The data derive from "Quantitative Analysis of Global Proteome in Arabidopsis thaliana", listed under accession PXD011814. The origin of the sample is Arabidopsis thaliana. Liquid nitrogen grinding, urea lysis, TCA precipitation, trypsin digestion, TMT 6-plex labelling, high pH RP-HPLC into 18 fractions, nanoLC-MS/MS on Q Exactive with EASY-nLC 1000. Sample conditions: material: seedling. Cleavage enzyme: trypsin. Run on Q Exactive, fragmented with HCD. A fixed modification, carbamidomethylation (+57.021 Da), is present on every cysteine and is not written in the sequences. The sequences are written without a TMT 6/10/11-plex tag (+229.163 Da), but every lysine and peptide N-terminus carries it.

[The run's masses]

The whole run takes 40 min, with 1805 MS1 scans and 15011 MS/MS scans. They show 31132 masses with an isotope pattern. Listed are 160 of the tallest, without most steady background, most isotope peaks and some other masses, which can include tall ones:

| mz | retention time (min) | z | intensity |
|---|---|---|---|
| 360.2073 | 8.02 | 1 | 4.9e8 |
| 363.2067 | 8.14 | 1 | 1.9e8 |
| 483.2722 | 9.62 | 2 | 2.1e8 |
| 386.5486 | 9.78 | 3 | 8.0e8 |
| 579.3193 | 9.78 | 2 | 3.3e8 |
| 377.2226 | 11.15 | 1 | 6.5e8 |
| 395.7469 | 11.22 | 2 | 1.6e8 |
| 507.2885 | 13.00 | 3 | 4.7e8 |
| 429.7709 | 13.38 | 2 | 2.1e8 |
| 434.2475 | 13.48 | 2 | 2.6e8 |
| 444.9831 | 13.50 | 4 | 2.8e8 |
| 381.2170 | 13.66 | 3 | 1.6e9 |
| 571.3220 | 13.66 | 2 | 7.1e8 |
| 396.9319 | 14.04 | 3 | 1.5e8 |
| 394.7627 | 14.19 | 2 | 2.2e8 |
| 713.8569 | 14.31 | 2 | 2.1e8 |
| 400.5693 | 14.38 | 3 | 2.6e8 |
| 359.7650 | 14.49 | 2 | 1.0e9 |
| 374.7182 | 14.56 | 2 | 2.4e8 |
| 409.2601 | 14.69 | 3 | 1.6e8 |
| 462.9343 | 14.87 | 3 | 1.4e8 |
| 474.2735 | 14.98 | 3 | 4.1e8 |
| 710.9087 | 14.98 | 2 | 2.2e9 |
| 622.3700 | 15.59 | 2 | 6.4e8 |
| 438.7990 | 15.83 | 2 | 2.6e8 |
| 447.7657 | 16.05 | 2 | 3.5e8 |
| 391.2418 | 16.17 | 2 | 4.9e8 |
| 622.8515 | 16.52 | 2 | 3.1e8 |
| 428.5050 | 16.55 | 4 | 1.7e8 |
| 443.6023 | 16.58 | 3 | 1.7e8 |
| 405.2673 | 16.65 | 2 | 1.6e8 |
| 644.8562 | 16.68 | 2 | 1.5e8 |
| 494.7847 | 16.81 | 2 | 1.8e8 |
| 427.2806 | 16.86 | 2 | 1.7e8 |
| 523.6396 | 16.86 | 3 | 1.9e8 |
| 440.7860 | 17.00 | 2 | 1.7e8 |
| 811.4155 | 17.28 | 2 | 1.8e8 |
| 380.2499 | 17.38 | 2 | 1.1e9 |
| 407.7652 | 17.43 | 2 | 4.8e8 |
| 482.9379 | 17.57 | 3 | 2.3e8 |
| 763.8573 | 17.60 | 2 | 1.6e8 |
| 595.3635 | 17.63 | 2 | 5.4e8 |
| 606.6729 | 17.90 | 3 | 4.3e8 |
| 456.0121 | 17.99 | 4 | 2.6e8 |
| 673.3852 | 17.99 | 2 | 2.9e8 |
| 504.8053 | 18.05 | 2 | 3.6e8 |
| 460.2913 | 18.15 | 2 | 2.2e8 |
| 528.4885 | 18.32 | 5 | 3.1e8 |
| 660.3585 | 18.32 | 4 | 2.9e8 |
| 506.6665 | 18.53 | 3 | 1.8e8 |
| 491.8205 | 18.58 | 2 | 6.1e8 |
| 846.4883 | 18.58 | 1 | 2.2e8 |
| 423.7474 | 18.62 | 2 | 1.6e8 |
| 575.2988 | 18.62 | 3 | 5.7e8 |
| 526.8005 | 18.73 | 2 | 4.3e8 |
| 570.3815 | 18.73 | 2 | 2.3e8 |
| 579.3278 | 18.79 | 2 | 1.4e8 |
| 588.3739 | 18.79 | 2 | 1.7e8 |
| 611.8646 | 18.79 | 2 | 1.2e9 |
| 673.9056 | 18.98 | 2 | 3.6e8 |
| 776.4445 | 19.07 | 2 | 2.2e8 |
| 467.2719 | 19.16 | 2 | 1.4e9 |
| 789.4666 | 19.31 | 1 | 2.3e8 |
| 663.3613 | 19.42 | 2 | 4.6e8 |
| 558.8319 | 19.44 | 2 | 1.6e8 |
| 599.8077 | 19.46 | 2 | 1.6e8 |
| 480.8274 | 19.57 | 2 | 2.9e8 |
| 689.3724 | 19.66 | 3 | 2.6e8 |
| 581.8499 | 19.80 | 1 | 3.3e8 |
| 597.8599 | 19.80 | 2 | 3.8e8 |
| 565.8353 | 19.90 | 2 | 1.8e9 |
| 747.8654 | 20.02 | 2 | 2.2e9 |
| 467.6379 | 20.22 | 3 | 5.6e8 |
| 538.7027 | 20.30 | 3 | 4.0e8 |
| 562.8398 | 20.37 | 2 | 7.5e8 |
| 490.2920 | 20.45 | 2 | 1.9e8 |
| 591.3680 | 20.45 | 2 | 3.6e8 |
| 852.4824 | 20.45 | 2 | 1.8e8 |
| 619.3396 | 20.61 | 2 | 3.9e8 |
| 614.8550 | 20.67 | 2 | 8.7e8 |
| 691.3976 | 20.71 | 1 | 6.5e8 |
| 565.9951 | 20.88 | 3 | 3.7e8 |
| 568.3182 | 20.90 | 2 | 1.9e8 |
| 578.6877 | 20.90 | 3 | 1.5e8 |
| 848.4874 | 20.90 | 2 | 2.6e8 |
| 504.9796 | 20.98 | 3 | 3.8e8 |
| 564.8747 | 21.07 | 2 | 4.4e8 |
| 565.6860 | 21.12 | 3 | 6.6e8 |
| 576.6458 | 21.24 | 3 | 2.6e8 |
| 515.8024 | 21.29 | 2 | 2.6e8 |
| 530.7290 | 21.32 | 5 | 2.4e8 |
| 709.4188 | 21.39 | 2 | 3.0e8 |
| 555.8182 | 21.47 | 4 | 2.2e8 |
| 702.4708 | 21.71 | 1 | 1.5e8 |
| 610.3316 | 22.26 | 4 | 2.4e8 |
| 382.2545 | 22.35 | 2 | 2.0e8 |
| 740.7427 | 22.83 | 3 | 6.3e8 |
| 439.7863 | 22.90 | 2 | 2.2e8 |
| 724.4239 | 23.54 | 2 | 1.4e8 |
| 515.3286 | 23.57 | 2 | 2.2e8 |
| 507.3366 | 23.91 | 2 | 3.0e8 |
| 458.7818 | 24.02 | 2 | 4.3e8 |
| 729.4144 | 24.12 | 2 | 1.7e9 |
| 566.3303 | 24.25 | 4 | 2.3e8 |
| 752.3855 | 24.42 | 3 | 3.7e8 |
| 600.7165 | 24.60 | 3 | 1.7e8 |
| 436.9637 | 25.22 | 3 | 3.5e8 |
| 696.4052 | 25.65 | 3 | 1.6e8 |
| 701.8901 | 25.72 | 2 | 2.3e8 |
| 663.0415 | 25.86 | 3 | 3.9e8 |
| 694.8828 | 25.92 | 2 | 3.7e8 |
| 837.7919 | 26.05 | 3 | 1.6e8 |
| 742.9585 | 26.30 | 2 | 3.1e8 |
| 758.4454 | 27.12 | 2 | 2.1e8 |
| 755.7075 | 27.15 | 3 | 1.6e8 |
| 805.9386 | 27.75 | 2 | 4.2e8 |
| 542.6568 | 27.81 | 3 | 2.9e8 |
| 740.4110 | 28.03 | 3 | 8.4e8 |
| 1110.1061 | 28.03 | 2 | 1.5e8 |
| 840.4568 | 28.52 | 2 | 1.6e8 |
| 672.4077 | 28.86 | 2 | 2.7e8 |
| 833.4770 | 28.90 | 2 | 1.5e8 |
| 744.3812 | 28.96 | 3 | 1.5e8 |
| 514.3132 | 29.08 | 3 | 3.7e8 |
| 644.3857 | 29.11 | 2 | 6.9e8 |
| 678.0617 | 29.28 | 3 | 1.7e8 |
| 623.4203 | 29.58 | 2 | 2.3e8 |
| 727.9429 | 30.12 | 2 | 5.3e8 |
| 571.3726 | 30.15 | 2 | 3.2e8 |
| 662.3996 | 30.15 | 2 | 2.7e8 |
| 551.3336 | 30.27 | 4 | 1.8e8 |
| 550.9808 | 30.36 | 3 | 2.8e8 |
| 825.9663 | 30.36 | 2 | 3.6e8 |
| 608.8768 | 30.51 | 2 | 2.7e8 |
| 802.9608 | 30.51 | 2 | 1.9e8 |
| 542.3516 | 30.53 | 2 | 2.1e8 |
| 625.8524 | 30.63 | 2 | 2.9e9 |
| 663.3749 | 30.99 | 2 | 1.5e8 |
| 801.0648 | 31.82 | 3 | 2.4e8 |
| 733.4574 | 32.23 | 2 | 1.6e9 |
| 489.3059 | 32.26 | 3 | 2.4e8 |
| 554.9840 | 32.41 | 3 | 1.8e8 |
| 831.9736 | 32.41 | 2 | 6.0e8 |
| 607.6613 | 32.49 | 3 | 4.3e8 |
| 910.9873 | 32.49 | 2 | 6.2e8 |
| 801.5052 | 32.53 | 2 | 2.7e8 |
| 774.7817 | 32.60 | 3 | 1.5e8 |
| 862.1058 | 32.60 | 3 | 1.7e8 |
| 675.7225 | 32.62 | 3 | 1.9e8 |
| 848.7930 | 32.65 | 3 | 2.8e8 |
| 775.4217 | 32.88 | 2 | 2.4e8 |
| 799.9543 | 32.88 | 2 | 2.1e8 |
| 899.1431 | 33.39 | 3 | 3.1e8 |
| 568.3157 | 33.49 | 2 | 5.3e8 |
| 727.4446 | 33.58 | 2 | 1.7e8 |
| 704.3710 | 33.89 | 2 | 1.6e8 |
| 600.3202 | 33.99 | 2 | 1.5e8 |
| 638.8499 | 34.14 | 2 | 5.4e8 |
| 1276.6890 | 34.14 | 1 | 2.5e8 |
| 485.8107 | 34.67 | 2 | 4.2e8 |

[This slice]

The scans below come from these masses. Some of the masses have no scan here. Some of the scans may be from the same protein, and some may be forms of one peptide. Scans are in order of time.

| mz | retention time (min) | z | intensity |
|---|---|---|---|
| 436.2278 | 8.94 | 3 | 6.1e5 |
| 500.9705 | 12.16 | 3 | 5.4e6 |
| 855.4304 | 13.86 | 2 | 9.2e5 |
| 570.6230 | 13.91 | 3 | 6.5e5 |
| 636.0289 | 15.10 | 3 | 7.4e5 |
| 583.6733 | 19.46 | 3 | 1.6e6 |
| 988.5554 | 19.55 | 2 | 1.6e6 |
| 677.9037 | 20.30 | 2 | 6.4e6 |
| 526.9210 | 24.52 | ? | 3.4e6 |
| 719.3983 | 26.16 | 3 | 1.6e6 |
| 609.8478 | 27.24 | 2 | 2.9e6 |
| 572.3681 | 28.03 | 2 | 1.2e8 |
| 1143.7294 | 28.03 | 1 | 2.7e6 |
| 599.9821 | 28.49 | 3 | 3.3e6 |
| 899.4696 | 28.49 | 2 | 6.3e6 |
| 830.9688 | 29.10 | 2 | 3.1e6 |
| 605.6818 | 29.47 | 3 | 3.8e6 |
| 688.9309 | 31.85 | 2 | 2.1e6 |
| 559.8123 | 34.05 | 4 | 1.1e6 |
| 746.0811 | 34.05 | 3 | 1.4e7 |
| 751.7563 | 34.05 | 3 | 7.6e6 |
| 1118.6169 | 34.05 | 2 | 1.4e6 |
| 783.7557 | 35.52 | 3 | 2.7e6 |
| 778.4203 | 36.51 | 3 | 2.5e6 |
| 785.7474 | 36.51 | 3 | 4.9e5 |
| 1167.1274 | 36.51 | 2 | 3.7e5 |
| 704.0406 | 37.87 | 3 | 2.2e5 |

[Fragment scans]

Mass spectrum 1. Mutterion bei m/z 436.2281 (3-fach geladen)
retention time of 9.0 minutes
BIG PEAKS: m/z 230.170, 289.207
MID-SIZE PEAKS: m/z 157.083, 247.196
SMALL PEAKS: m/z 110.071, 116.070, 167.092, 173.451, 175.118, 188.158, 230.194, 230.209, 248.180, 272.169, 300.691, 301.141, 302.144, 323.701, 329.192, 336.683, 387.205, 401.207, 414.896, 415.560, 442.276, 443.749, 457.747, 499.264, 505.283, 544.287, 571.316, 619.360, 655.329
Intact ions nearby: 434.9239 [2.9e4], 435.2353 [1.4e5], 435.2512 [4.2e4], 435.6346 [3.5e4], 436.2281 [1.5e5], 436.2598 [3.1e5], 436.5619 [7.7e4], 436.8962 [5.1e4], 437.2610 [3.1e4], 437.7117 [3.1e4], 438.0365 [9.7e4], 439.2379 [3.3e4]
Explained peaks: 175.118 is y1 +R | 336.683 is b4(2+) | 401.207 is b5(2+) +E | 457.747 is b6(2+) +I | 329.192 is y3-CH4SO | 442.276 is y4-CH4SO | 571.316 is y5-CH4SO | 655.329 is b4-NH3 | 414.896 is parent-CH4SO(3+) | 230.170 is intact tag
Putative peptide: RGNDEIM(+15.99)AR
Est. probability: 0.55

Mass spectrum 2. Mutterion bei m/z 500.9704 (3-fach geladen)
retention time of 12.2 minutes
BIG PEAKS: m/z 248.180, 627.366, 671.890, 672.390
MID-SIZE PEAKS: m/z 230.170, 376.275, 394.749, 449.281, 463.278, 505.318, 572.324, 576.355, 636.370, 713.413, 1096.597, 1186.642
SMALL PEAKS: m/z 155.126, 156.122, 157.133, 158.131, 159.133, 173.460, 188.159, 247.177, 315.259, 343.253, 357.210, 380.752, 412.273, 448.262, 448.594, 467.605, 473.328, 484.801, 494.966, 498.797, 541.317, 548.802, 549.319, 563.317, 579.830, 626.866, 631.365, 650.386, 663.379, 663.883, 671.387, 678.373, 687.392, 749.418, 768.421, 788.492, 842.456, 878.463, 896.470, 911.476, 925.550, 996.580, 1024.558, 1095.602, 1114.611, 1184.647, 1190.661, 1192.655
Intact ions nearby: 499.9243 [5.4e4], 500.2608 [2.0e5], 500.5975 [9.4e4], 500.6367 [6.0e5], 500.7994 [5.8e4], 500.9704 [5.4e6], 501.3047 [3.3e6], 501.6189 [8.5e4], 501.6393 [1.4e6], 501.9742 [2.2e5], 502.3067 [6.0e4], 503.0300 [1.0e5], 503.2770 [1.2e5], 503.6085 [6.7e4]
Explained peaks: no ion series assigned
Putative peptide: none found

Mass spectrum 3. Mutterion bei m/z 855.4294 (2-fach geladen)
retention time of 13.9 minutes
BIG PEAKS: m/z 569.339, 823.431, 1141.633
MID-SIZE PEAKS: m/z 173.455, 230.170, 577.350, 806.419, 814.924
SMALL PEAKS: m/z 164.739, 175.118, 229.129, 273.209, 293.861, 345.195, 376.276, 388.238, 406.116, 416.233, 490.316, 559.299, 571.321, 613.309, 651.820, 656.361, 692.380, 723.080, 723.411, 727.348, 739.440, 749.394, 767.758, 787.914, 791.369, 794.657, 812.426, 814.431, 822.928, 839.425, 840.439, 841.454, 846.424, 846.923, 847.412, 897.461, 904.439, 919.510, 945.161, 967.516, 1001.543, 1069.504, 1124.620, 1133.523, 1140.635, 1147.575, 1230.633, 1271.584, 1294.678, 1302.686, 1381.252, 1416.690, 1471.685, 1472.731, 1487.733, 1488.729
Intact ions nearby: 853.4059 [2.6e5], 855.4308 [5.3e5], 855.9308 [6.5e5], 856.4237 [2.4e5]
Explained peaks: 376.276 is y1 +K | 490.316 is y2 +N | 577.350 is y3 +S | 692.380 is y4 +D | 749.394 is y5 +G | 806.419 is y6 +G | 919.510 is y7 +L | 1147.575 is y9 +NN | 345.195 is b1 +D | 416.233 is b2 +A | 791.369 is b5 +M(+15.99)NN | 904.439 is b6 +L | 1133.523 is b9 +GGD | 1230.633 is y10-CH4SO | 840.439 is b6-CH4SO | 897.461 is b7-CH4SO | 1069.504 is b9-CH4SO | 388.238 is a2 | 823.431 is parent-CH4SO(2+) | 846.424 is parent-H2O(2+) | 846.923 is parent-NH3(2+) | 230.170 is intact tag
Putative peptide: DAM(+15.99)NNLGGDSNK
Est. probability: 0.99

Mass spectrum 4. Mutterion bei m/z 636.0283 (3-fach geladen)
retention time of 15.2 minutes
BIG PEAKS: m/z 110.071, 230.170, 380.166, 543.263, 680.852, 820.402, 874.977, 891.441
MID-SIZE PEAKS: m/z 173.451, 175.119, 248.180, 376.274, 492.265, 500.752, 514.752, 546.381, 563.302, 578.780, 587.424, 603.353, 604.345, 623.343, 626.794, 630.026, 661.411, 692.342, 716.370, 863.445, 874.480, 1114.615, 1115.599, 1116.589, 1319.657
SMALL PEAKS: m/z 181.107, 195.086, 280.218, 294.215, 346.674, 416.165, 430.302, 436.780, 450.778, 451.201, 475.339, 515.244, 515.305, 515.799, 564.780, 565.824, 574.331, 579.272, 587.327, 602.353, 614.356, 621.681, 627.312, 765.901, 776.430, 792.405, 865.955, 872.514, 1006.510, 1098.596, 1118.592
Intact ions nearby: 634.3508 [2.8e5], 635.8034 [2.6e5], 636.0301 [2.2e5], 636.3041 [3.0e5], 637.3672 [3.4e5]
Explained peaks: 376.274 is y1 +K | 475.339 is y2 +V | 546.381 is y3 +A | 661.411 is y4 +D | 776.430 is y5 +D | 1006.510 is y7 +ET | 1319.657 is y10 +PSE | 587.424 is b1 +K | 294.215 is b1(2+) | 450.778 is b4(2+) +PSE | 515.305 is b5(2+) +E | 565.824 is b6(2+) +T | 623.343 is b7(2+) +D | 680.852 is b8(2+) +D | 716.370 is b9(2+) +A | 765.901 is b10(2+) +V | 630.026 is parent-H2O(3+) | 230.170 is intact tag
Putative peptide: KPSEETDDAVK
Est. probability: 0.99

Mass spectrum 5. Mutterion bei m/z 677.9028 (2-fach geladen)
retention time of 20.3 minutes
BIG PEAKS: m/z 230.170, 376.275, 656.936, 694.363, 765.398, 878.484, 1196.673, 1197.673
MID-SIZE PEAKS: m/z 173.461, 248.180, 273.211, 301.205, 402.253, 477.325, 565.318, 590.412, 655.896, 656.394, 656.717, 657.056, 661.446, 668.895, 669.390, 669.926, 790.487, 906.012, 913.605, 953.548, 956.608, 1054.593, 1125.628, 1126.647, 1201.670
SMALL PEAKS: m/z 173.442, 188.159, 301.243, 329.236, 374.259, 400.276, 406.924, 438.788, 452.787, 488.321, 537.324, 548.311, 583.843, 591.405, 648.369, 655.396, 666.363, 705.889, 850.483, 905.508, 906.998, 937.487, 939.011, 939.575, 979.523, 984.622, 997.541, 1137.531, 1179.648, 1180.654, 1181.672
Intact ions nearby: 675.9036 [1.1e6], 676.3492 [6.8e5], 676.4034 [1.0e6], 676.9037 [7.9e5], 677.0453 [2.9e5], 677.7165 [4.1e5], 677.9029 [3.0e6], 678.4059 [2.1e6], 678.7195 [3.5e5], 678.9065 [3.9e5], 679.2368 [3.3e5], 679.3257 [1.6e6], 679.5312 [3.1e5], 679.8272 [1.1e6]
Explained peaks: 376.275 is y1 +K | 477.325 is y2 +T | 590.412 is y3 +I | 661.446 is y4 +A | 790.487 is y5 +E | 953.548 is y6 +Y | 1054.593 is y7 +T | 301.205 is b1 +A | 402.253 is b2 +T | 565.318 is b3 +Y | 694.363 is b4 +E | 765.398 is b5 +A | 878.484 is b6 +I | 979.523 is b7 +T | 273.211 is a1 | 374.259 is a2 | 537.324 is a3 | 666.363 is a4 | 850.483 is a6 | 668.895 is parent-H2O(2+) | 669.390 is parent-NH3(2+) | 230.170 is intact tag
Putative peptide: ATYEAITK
Est. probability: 0.99

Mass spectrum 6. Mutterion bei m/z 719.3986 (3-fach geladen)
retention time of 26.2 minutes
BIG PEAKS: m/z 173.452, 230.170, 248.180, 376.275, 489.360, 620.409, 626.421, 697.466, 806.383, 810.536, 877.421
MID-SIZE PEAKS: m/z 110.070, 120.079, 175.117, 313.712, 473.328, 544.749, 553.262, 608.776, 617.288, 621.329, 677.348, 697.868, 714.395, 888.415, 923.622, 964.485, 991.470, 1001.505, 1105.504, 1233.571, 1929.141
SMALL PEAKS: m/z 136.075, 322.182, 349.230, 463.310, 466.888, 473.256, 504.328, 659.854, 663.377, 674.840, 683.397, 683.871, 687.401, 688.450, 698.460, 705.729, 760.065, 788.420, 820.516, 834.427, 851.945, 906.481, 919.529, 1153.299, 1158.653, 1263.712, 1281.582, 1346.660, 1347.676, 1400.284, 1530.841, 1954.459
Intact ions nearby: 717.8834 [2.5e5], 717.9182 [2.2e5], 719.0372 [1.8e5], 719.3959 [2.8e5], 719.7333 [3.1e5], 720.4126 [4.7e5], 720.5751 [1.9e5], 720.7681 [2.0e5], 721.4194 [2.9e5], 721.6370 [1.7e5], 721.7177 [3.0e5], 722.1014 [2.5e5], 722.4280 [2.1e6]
Explained peaks: 376.275 is y1 +K | 489.360 is y2 +L | 626.421 is y3 +H | 313.712 is y3(2+) | 697.466 is y4 +A | 349.230 is y4(2+) | 810.536 is y5 +I | 923.622 is y6 +I | 473.256 is b2 +DQ | 677.348 is b4 +FG | 806.383 is b5 +E | 877.421 is b6 +A | 991.470 is b7 +N | 1105.504 is b8 +N | 1233.571 is b9 +Q | 1346.660 is b10 +I | 834.427 is b13(2+) +IAH | 110.070 is Imm-H | 120.079 is Imm-F | 230.170 is intact tag
Putative peptide: DQFGEANNQIIAHLK
Est. probability: 0.99

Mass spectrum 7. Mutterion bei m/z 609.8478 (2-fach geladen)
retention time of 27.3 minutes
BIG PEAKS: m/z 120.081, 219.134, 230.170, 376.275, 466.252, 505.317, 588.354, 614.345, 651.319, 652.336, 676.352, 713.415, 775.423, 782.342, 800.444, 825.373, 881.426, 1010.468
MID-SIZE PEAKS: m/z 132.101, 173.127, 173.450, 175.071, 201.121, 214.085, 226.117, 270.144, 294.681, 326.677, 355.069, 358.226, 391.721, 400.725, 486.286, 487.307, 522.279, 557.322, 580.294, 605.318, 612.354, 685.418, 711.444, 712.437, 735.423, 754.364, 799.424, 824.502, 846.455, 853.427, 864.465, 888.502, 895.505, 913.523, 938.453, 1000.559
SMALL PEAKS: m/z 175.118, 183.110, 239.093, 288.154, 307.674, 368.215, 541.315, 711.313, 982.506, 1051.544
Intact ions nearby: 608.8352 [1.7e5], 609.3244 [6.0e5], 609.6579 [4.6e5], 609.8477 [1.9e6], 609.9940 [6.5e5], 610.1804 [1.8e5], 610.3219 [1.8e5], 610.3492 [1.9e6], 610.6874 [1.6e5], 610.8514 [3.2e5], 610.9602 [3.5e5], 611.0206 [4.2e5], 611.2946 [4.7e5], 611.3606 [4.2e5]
Explained peaks: 132.101 is y1 +L | 219.134 is y2 +S | 358.226 is b1 +Q | 486.286 is b2 +Q | 557.322 is b3 +A | 614.345 is b4 +G | 713.415 is b5 +V | 800.444 is b6 +S | 913.523 is b7 +L | 1000.559 is b8 +S | 201.121 is y2-H2O | 288.154 is y3-H2O | 685.418 is a5 | 230.170 is intact tag
Putative peptide: QQAGVSLSSL
Est. probability: 0.99

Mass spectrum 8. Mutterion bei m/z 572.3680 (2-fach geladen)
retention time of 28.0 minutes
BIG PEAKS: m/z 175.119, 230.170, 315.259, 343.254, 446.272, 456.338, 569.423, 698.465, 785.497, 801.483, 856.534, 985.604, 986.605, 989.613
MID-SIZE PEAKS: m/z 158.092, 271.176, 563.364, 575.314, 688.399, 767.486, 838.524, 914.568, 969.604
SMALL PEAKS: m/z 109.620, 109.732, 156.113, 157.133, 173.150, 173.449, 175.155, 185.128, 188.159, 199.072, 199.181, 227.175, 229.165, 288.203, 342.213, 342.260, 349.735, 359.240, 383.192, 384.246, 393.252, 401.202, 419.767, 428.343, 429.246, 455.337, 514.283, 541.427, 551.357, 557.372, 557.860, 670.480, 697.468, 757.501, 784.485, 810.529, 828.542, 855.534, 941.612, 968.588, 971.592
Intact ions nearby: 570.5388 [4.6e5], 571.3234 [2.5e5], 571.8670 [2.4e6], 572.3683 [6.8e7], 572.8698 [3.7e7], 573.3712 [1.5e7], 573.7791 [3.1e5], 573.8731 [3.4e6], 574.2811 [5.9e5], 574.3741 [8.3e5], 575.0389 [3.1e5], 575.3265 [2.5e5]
Explained peaks: 175.119 is y1 +R | 288.203 is y2 +I | 359.240 is y3 +A | 446.272 is y4 +S | 575.314 is y5 +E | 688.399 is y6 +L | 801.483 is y7 +L | 343.254 is b1 +I | 456.338 is b2 +L | 569.423 is b3 +L | 698.465 is b4 +E | 785.497 is b5 +S | 856.534 is b6 +A | 158.092 is y1-NH3 | 271.176 is y2-NH3 | 342.213 is y3-NH3 | 429.246 is y4-NH3 | 767.486 is b5-H2O | 838.524 is b6-H2O | 315.259 is a1 | 428.343 is a2 | 541.427 is a3 | 757.501 is a5 | 828.542 is a6 | 563.364 is parent-H2O(2+) | 157.133 is int AI-CO | 185.128 is int AI | 199.181 is int LL-CO | 227.175 is int LL | 401.202 is int LESA | 230.170 is intact tag
Putative peptide: ILLESAIR
Est. probability: 0.99

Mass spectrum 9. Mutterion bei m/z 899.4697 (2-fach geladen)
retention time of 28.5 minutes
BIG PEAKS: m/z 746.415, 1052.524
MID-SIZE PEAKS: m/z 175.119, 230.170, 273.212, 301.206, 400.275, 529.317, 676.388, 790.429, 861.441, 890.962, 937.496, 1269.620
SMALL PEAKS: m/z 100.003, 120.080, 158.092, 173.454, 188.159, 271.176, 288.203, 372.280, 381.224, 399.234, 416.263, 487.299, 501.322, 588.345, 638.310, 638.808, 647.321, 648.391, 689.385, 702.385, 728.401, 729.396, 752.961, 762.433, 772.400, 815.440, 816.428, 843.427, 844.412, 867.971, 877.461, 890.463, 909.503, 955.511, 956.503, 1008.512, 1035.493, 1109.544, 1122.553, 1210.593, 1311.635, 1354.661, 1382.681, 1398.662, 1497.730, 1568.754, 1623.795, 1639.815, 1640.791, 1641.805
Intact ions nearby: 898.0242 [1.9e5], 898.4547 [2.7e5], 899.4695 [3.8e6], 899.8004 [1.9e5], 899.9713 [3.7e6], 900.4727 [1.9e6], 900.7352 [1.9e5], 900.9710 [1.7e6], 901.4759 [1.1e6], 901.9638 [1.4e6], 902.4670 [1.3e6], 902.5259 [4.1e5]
Explained peaks: 175.119 is y1 +R | 288.203 is y2 +L | 416.263 is y3 +Q | 487.299 is y4 +A | 588.345 is y5 +T | 746.415 is y7 +GT | 861.441 is y8 +N(+0.98) | 1008.512 is y9 +F | 1122.553 is y10 +N | 1269.620 is y11 +F | 1398.662 is y12 +E | 1497.730 is y13 +V | 301.206 is b1 +A | 400.275 is b2 +V | 529.317 is b3 +E | 676.388 is b4 +F | 790.429 is b5 +N | 937.496 is b6 +F | 1052.524 is b7 +N(+0.98) | 1109.544 is b8 +G | 1210.593 is b9 +T | 1311.635 is b10 +T | 1382.681 is b11 +A | 158.092 is y1-NH3 | 271.176 is y2-NH3 | 399.234 is y3-NH3 | 728.401 is y7-H2O | 843.427 is y8-H2O | 844.412 is y8-NH3 | 1035.493 is b7-NH3 | 273.212 is a1 | 372.280 is a2 | 501.322 is a3 | 648.391 is a4 | 762.433 is a5 | 909.503 is a6 | 890.463 is parent-H2O(2+) | 890.962 is parent-NH3(2+) | 120.080 is Imm-F | 230.170 is intact tag
Putative peptide: AVEFNFN(+0.98)GTTAQLR
Est. probability: 0.99

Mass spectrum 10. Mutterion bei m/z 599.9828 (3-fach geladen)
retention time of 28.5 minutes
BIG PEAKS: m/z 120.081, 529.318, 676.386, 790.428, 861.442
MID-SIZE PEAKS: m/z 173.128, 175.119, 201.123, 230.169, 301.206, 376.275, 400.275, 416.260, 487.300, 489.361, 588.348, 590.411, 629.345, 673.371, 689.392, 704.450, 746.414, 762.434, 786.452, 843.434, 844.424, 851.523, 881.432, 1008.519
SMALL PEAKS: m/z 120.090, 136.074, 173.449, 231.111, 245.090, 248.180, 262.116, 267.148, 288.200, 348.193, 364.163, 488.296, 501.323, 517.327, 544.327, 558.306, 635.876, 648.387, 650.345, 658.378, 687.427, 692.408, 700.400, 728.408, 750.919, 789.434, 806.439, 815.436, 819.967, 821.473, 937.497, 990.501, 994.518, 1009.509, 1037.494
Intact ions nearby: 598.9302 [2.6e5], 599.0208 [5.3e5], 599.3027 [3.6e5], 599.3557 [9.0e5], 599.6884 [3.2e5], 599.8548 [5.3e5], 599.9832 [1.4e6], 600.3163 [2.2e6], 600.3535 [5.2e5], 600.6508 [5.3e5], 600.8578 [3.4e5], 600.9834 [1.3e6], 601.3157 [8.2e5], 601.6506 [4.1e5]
The same neutral mass as scan 9, in a different charge state and at about the same time. The peaks in common include that scan's y1, y2, y3, y4, y5, y7, y8 and y9.
Explained peaks: 175.119 is y1 +R | 288.200 is y2 +L | 416.260 is y3 +Q | 487.300 is y4 +A | 588.348 is y5 +T | 689.392 is y6 +T | 746.414 is y7 +G | 861.442 is y8 +N(+0.98) | 1008.519 is y9 +F | 301.206 is b1 +A | 400.275 is b2 +V | 529.318 is b3 +E | 676.386 is b4 +F | 790.428 is b5 +N | 937.497 is b6 +F | 728.408 is y7-H2O | 843.434 is y8-H2O | 990.501 is y9-H2O | 658.378 is b4-H2O | 501.323 is a3 | 648.387 is a4 | 762.434 is a5 | 262.116 is int FN | 120.081 is Imm-F | 230.169 is intact tag
Putative peptide: AVEFNFN(+0.98)GTTAQLR
Est. probability: 0.99

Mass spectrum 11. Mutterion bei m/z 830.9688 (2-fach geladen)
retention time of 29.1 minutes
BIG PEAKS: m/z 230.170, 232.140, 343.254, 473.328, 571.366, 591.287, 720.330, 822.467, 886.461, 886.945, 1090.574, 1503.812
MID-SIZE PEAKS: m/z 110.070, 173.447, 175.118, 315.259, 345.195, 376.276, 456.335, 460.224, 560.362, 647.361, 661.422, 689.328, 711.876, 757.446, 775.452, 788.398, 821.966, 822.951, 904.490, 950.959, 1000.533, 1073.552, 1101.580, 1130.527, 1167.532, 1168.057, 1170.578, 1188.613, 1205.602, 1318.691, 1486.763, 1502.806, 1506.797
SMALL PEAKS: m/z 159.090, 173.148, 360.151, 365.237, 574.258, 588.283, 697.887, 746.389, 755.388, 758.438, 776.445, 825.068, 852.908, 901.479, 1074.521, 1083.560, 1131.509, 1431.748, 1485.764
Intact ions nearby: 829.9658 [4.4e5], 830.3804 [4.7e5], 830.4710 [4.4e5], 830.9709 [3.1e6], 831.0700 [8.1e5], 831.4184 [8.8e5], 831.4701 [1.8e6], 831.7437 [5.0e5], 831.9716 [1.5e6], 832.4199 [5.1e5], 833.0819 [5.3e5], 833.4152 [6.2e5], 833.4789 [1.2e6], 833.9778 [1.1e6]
Explained peaks: 376.276 is y1 +K | 473.328 is y2 +P | 560.362 is y3 +S | 775.452 is y5 +NT | 904.490 is y6 +E | 1090.574 is y7 +W | 1205.602 is y8 +D | 1318.691 is y9 +L | 343.254 is b1 +I | 456.335 is b2 +L | 571.366 is b3 +D | 757.446 is b4 +W | 1000.533 is b6 +EN | 1101.580 is b7 +T | 1188.613 is b8 +S | 1073.552 is y7-NH3 | 1083.560 is b7-H2O | 315.259 is a1 | 821.966 is parent-H2O(2+) | 159.090 is Imm-W | 230.170 is intact tag | 822.467 is parent-H2O(2+)+i
Putative peptide: ILDWENTSPK
Est. probability: 0.99

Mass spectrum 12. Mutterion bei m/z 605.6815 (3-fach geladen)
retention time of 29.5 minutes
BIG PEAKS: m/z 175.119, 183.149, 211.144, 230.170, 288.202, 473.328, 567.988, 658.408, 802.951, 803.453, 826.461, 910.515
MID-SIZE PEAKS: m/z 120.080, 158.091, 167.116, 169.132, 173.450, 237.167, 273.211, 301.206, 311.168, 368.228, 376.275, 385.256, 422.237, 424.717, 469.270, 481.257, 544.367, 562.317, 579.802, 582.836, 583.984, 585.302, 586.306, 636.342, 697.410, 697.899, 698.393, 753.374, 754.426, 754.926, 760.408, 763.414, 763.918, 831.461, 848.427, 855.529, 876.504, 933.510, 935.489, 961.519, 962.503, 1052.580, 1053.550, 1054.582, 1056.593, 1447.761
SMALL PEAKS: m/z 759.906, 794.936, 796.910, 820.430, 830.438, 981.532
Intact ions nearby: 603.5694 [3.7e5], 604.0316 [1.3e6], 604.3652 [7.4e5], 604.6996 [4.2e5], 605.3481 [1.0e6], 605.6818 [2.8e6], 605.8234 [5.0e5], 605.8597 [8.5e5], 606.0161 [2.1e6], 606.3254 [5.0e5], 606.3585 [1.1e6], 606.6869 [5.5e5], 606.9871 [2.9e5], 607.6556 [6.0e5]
Explained peaks: no ion series assigned
Putative peptide: unassigned

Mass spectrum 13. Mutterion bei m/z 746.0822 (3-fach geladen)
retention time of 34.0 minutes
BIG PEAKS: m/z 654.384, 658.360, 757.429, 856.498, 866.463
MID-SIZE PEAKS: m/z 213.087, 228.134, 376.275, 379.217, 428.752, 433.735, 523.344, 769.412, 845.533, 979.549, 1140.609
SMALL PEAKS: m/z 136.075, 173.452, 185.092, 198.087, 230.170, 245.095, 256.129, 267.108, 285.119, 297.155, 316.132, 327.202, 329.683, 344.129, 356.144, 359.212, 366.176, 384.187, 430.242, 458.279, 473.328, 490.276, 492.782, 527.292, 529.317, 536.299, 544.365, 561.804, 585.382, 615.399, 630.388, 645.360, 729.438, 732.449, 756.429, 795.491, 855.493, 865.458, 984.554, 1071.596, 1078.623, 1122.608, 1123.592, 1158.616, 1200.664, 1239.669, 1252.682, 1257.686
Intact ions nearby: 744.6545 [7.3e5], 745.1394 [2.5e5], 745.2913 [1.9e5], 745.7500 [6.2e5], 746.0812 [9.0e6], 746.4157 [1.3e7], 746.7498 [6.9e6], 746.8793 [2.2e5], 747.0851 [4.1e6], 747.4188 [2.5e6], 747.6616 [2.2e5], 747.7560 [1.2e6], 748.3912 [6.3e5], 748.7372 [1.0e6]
Explained peaks: 376.275 is y1 +K | 523.344 is y2 +F | 654.384 is y3 +M | 769.412 is y4 +D | 866.463 is y5 +P | 433.735 is y5(2+) | 979.549 is y6 +L | 490.276 is y6(2+) | 1078.623 is y7 +V | 1252.682 is y9 +SS | 359.212 is b1 +E | 458.279 is b2 +V | 529.317 is b3 +A | 658.360 is b4 +E | 757.429 is b5 +V | 856.498 is b6 +V | 984.554 is b7 +Q | 1071.596 is b8 +S | 1158.616 is b9 +S | 1257.686 is b10 +V | 1140.609 is b9-H2O | 1239.669 is b10-H2O | 729.438 is a5 | 185.092 is int PD-CO | 213.087 is int PD | 228.134 is int VQ | 327.202 is int VVQ | 344.129 is int PDM | 230.170 is intact tag
Putative peptide: EVAEVVQSSVLPDMFK
Est. probability: 0.99

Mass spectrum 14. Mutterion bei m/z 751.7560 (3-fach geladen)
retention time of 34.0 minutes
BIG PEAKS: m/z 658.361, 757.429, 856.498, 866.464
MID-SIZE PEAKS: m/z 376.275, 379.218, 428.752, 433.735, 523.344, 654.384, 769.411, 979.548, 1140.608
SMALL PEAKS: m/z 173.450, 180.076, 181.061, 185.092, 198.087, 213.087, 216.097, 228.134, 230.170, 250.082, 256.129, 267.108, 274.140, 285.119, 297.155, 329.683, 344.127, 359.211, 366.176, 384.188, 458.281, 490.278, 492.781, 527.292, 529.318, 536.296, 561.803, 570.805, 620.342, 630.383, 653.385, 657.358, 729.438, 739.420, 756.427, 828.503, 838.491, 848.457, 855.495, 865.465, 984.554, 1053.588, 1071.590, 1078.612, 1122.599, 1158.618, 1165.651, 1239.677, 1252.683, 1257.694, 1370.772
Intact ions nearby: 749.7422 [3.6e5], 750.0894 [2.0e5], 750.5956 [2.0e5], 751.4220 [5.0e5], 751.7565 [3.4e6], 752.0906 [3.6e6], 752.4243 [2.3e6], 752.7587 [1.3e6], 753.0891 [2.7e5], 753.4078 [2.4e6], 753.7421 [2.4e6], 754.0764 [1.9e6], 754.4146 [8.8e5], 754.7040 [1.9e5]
Explained peaks: 376.275 is y1 +K | 523.344 is y2 +F | 654.384 is y3 +M | 769.411 is y4 +D | 359.211 is b1 +E | 458.281 is b2 +V | 529.318 is b3 +A | 658.361 is b4 +E | 757.429 is b5 +V | 856.498 is b6 +V | 984.554 is b7 +Q | 1071.590 is b8 +S | 1158.618 is b9 +S | 1257.694 is b10 +V | 1370.772 is b11 +L | 739.420 is b5-H2O | 838.491 is b6-H2O | 1140.608 is b9-H2O | 1239.677 is b10-H2O | 729.438 is a5 | 828.503 is a6 | 198.087 is int QS-H2O | 216.097 is int QS | 228.134 is int VQ | 256.129 is int SSV-H2O | 274.140 is int SSV | 230.170 is intact tag
Putative peptide: EVAEVVQSSVLP(+15.99)DMFK as its M+1 isotope
Est. probability: 0.85
Runners-up: EVAEVVQSSVLPDM(+15.99)FK as its M+1 isotope 0.05

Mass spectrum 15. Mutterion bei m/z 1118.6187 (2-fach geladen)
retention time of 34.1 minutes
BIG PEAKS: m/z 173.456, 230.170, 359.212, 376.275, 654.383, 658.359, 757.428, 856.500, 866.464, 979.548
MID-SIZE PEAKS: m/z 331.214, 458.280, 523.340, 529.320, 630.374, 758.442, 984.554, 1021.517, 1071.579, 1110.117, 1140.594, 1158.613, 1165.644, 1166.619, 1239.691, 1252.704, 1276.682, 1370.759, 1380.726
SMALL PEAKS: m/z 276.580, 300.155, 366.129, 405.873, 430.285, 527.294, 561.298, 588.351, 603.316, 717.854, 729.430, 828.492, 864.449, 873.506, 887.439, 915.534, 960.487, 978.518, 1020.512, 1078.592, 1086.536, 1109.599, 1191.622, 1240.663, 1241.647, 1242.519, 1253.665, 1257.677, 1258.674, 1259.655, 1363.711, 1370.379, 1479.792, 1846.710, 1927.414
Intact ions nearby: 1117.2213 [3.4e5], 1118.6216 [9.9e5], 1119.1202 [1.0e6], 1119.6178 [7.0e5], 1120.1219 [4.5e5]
The same neutral mass as scan 13, at another charge and at about the same time. The peaks in common include scan 13's b8, b9, b10, y1, y2, y3, y5 and y6.
Explained peaks: 376.275 is y1 +K | 523.340 is y2 +F | 654.383 is y3 +M | 866.464 is y5 +PD | 979.548 is y6 +L | 1165.644 is y8 +SV | 1380.726 is y10 +QS | 1479.792 is y11 +V | 359.212 is b1 +E | 458.280 is b2 +V | 529.320 is b3 +A | 658.359 is b4 +E | 757.428 is b5 +V | 856.500 is b6 +V | 984.554 is b7 +Q | 1071.579 is b8 +S | 1158.613 is b9 +S | 1257.677 is b10 +V | 1370.759 is b11 +L | 1363.711 is y10-NH3 | 1140.594 is b9-H2O | 1239.691 is b10-H2O | 1240.663 is b10-NH3 | 331.214 is a1 | 430.285 is a2 | 729.430 is a5 | 1109.599 is parent-H2O(2+) | 1110.117 is parent-NH3(2+) | 300.155 is int VAE | 230.170 is intact tag | 1258.674 is b10+i
Putative peptide: EVAEVVQSSVLPDMFK
Est. probability: 0.99

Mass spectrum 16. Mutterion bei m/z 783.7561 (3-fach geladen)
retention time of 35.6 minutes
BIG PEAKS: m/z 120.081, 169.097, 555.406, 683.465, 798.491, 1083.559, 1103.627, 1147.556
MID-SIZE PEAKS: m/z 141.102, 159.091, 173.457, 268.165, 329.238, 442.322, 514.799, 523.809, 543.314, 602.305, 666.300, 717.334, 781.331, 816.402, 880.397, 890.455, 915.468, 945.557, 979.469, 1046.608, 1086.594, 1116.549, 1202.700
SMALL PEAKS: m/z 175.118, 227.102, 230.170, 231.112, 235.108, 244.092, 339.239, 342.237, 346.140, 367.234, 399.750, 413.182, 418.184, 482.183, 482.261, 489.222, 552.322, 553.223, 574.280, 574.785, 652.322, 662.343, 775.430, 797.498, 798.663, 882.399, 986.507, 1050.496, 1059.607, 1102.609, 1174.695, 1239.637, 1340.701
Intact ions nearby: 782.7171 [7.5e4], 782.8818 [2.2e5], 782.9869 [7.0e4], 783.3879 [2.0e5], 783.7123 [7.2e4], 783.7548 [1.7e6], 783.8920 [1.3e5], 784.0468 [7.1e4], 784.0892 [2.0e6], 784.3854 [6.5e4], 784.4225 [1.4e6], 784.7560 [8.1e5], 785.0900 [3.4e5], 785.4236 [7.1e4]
Explained peaks: 175.118 is y1 +R | 482.183 is y3 +CM(+15.99) | 553.223 is y4 +A | 666.300 is y5 +L | 781.331 is y6 +D | 880.397 is y7 +V | 979.469 is y8 +V | 1050.496 is y9 +A | 1147.556 is y10 +P | 574.280 is y10(2+) | 652.322 is y12(2+) +GV | 329.238 is b1 +V | 442.322 is b2 +L | 555.406 is b3 +L | 683.465 is b4 +Q | 798.491 is b5 +D | 945.557 is b6 +F | 1046.608 is b7 +T | 1103.627 is b8 +G | 1202.700 is b9 +V | 418.184 is y3-CH4SO | 489.222 is y4-CH4SO | 602.305 is y5-CH4SO | 717.334 is y6-CH4SO | 816.402 is y7-CH4SO | 915.468 is y8-CH4SO | 986.507 is y9-CH4SO | 1083.559 is y10-CH4SO | 1340.701 is y13-CH4SO | 1086.594 is b8-NH3 | 1174.695 is a9 | 141.102 is int PA-CO | 169.097 is int PA | 244.092 is int QD | 268.165 is int VPA | 367.234 is int VPAV | 482.261 is int PAVVD | 120.081 is Imm-F | 230.170 is intact tag | 574.785 is y10(2+)+i
Putative peptide: VLLQDFTGVPAVVDLACM(+15.99)R
Est. probability: 0.99

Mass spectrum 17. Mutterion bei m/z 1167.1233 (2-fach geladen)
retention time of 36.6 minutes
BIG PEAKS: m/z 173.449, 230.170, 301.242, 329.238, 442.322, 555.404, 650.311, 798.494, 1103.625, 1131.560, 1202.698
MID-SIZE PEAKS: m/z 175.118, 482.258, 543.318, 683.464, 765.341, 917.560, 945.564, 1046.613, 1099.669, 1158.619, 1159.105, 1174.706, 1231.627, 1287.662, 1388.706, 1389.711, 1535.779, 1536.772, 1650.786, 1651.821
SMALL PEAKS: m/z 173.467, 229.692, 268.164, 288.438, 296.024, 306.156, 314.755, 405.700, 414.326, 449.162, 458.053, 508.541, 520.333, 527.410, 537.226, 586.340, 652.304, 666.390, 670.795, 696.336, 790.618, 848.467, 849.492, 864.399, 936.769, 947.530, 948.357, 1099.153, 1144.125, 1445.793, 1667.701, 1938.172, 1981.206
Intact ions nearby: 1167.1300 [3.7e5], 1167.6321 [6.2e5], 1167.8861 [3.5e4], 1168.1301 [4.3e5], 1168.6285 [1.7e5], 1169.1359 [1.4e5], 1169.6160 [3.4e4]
Relative to scan 16, the neutral mass is about 16.01 Da lighter. Shared peaks include that scan's b3, b4, b5, b6, b7, b8, b9 and y1. Shifted by that mass: that scan's y7 to 864.399, y10 to 1131.560.
Explained peaks: 175.118 is y1 +R | 306.156 is y2 +M | 537.226 is y4 +AC | 650.311 is y5 +L | 765.341 is y6 +D | 864.399 is y7 +V | 1131.560 is y10 +PAV | 1287.662 is y12 +GV | 1388.706 is y13 +T | 1535.779 is y14 +F | 1650.786 is y15 +D | 329.238 is b1 +V | 442.322 is b2 +L | 555.404 is b3 +L | 683.464 is b4 +Q | 798.494 is b5 +D | 945.564 is b6 +F | 1046.613 is b7 +T | 1103.625 is b8 +G | 1202.698 is b9 +V | 449.162 is y3-NH3 | 301.242 is a1 | 414.326 is a2 | 527.410 is a3 | 917.560 is a6 | 1174.706 is a9 | 1158.619 is parent-NH3(2+) | 268.164 is int VPA | 482.258 is int PAVVD | 230.170 is intact tag | 1389.711 is y13+i | 1536.772 is y14+i
Putative peptide: VLLQDFTGVPAVVDLACMR
Est. probability: 0.90

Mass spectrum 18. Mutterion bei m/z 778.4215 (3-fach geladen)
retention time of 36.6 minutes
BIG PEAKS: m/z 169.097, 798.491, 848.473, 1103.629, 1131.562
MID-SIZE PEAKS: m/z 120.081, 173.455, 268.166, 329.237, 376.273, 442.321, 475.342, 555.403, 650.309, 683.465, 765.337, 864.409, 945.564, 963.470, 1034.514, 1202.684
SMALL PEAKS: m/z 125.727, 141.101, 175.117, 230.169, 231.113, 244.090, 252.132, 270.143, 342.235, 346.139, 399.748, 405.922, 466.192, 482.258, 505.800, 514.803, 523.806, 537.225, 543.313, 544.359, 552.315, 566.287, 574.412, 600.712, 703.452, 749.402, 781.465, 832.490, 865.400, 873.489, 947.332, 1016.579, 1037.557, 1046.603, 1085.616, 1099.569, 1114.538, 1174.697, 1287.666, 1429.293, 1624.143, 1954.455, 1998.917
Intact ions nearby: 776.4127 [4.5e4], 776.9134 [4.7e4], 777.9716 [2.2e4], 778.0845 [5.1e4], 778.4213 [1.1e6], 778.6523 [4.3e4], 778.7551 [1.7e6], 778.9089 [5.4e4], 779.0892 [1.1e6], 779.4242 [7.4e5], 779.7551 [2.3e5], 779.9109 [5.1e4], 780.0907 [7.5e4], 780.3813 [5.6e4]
Same neutral mass as scan 17, at another charge and at about the same time. The peaks in common include scan 17's b9, y1, y4, y5, y6, y7, y10 and y12.
Explained peaks: 175.117 is y1 +R | 466.192 is y3 +CM | 537.225 is y4 +A | 650.309 is y5 +L | 765.337 is y6 +D | 864.409 is y7 +V | 963.470 is y8 +V | 1034.514 is y9 +A | 1131.562 is y10 +P | 566.287 is y10(2+) | 1287.666 is y12 +GV | 329.237 is b1 +V | 442.321 is b2 +L | 555.403 is b3 +L | 683.465 is b4 +Q | 798.491 is b5 +D | 945.564 is b6 +F | 1046.603 is b7 +T | 1103.629 is b8 +G | 1202.684 is b9 +V | 1114.538 is y10-NH3 | 781.465 is b5-NH3 | 1085.616 is b8-H2O | 1174.697 is a9 | 141.101 is int PA-CO | 169.097 is int PA | 268.166 is int VPA | 482.258 is int PAVVD | 120.081 is Imm-F | 230.169 is intact tag
Putative peptide: VLLQDFTGVPAVVDLACMR
Est. probability: 0.99
Likely interfering peptide: QLDYVPATISALEEVVK (3+, m/z 778.45): 376.273 is y1 | 475.342 is y2 | 574.412 is y3 | 703.452 is y4 | 749.402 is b4 | 832.490 is y5 | 848.473 is b5

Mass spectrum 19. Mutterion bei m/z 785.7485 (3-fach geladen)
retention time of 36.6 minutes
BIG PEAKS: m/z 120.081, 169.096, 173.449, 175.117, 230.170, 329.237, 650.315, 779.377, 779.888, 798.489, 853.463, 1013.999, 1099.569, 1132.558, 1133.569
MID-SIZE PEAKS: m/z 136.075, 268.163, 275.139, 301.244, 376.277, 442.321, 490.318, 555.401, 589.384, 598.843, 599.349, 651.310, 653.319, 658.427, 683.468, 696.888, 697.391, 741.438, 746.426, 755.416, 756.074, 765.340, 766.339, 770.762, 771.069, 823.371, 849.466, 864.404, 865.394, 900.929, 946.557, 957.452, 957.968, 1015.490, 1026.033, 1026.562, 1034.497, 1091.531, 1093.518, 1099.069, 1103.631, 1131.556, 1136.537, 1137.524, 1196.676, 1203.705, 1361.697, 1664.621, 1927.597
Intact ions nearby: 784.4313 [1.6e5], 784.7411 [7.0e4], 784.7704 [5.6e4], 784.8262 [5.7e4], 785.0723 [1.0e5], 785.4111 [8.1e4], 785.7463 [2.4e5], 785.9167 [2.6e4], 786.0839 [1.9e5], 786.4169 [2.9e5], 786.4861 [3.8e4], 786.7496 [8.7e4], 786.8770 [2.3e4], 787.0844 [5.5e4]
Explained peaks: no ion series assigned
Putative peptide: unidentified

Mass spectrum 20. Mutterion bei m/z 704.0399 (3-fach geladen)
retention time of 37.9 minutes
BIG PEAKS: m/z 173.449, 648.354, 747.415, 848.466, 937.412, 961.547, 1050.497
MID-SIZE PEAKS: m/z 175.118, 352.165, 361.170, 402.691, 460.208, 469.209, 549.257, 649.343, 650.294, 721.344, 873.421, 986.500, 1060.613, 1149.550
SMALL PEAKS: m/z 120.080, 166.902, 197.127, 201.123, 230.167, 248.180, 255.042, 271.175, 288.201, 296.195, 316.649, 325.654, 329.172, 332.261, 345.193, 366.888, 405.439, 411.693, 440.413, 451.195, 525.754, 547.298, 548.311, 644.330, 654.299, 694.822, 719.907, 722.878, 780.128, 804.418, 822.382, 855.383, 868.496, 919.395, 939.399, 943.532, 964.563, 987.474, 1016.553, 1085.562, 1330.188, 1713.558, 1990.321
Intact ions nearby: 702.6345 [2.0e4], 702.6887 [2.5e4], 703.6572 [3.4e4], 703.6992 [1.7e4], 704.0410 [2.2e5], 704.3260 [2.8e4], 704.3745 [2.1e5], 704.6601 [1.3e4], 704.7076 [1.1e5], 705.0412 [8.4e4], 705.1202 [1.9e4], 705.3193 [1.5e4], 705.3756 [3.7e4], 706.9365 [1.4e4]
Explained peaks: 175.118 is y1 +R | 288.201 is y2 +L | 547.298 is y4 +QM | 648.354 is y5 +T | 747.415 is y6 +V | 848.466 is y7 +T | 961.547 is y8 +L | 1060.613 is y9 +V | 345.193 is b1 +D | 549.257 is b3 +GM(+15.99) | 650.294 is b4 +T | 721.344 is b5 +A | 822.382 is b6 +T | 937.412 is b7 +D | 1050.497 is b8 +L | 1149.550 is b9 +V | 271.175 is y2-NH3 | 943.532 is y8-H2O | 919.395 is b7-H2O | 986.500 is b8-CH4SO | 1085.562 is b9-CH4SO | 201.123 is int TV | 230.167 is intact tag
Putative peptide: DGM(+15.99)TATDLVLTVTQMLR
Est. probability: 0.99

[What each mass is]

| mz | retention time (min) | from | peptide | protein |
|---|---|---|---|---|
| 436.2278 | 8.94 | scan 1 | RGNDEIM(+15.99)AR (uncertain) | ACO1 (or a close relative), if the peptide is right |
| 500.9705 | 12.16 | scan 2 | not assigned | - |
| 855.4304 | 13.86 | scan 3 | DAM(+15.99)NNLGGDSNK | ACO1 |
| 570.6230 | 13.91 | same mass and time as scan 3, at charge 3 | DAM(+15.99)NNLGGDSNK | ACO1 |
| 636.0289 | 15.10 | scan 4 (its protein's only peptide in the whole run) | KPSEETDDAVK | hypothetical protein (A0A7G2FJE9) (rests on one peptide) |
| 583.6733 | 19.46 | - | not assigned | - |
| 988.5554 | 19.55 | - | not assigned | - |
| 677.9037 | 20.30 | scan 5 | ATYEAITK | ACO1 |
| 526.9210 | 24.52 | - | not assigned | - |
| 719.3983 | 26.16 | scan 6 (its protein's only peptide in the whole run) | DQFGEANNQIIAHLK | At5g13560 (Q8GY46) (rests on one peptide) |
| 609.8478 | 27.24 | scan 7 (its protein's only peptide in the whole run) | QQAGVSLSSL | NUDT19 (rests on one peptide) |
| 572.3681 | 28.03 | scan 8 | ILLESAIR | ACO1 (or a close relative) |
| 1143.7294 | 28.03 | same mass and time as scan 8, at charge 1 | ILLESAIR | ACO1 (or a close relative) |
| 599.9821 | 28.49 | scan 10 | AVEFNFN(+0.98)GTTAQLR | ACO1 |
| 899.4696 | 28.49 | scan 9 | AVEFNFN(+0.98)GTTAQLR | ACO1 |
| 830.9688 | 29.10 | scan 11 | ILDWENTSPK | ACO1 |
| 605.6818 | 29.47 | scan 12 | not assigned | - |
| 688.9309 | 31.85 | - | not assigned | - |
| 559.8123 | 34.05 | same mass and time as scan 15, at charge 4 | EVAEVVQSSVLPDMFK | ACO1 |
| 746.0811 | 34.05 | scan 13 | EVAEVVQSSVLPDMFK | ACO1 |
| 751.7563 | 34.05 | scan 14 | EVAEVVQSSVLP(+15.99)DMFK as its M+1 isotope (site uncertain) | ACO1 |
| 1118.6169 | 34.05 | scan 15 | EVAEVVQSSVLPDMFK | ACO1 |
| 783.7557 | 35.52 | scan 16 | VLLQDFTGVPAVVDLACM(+15.99)R | ACO1 (or a close relative) |
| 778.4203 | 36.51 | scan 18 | VLLQDFTGVPAVVDLACMR | ACO1 (or a close relative) |
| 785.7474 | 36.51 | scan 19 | not assigned | - |
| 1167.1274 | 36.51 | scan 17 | VLLQDFTGVPAVVDLACMR | ACO1 (or a close relative) |
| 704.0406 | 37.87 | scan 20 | DGM(+15.99)TATDLVLTVTQMLR | ACO1 |

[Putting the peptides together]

- Scans 3, 5, 8, 9, 10, 11, 13, 14, 15, 16, 17, 18 and 20: 8 peptides of Aconitate hydratase 1 (ACO1, Q42560). These scans cover residues 45-52, 67-76, 87-117, 257-273, 416-429 and 599-622 of its 898 residues. 2 of the peptides could also come from a close relative. Scan 1 may belong here too.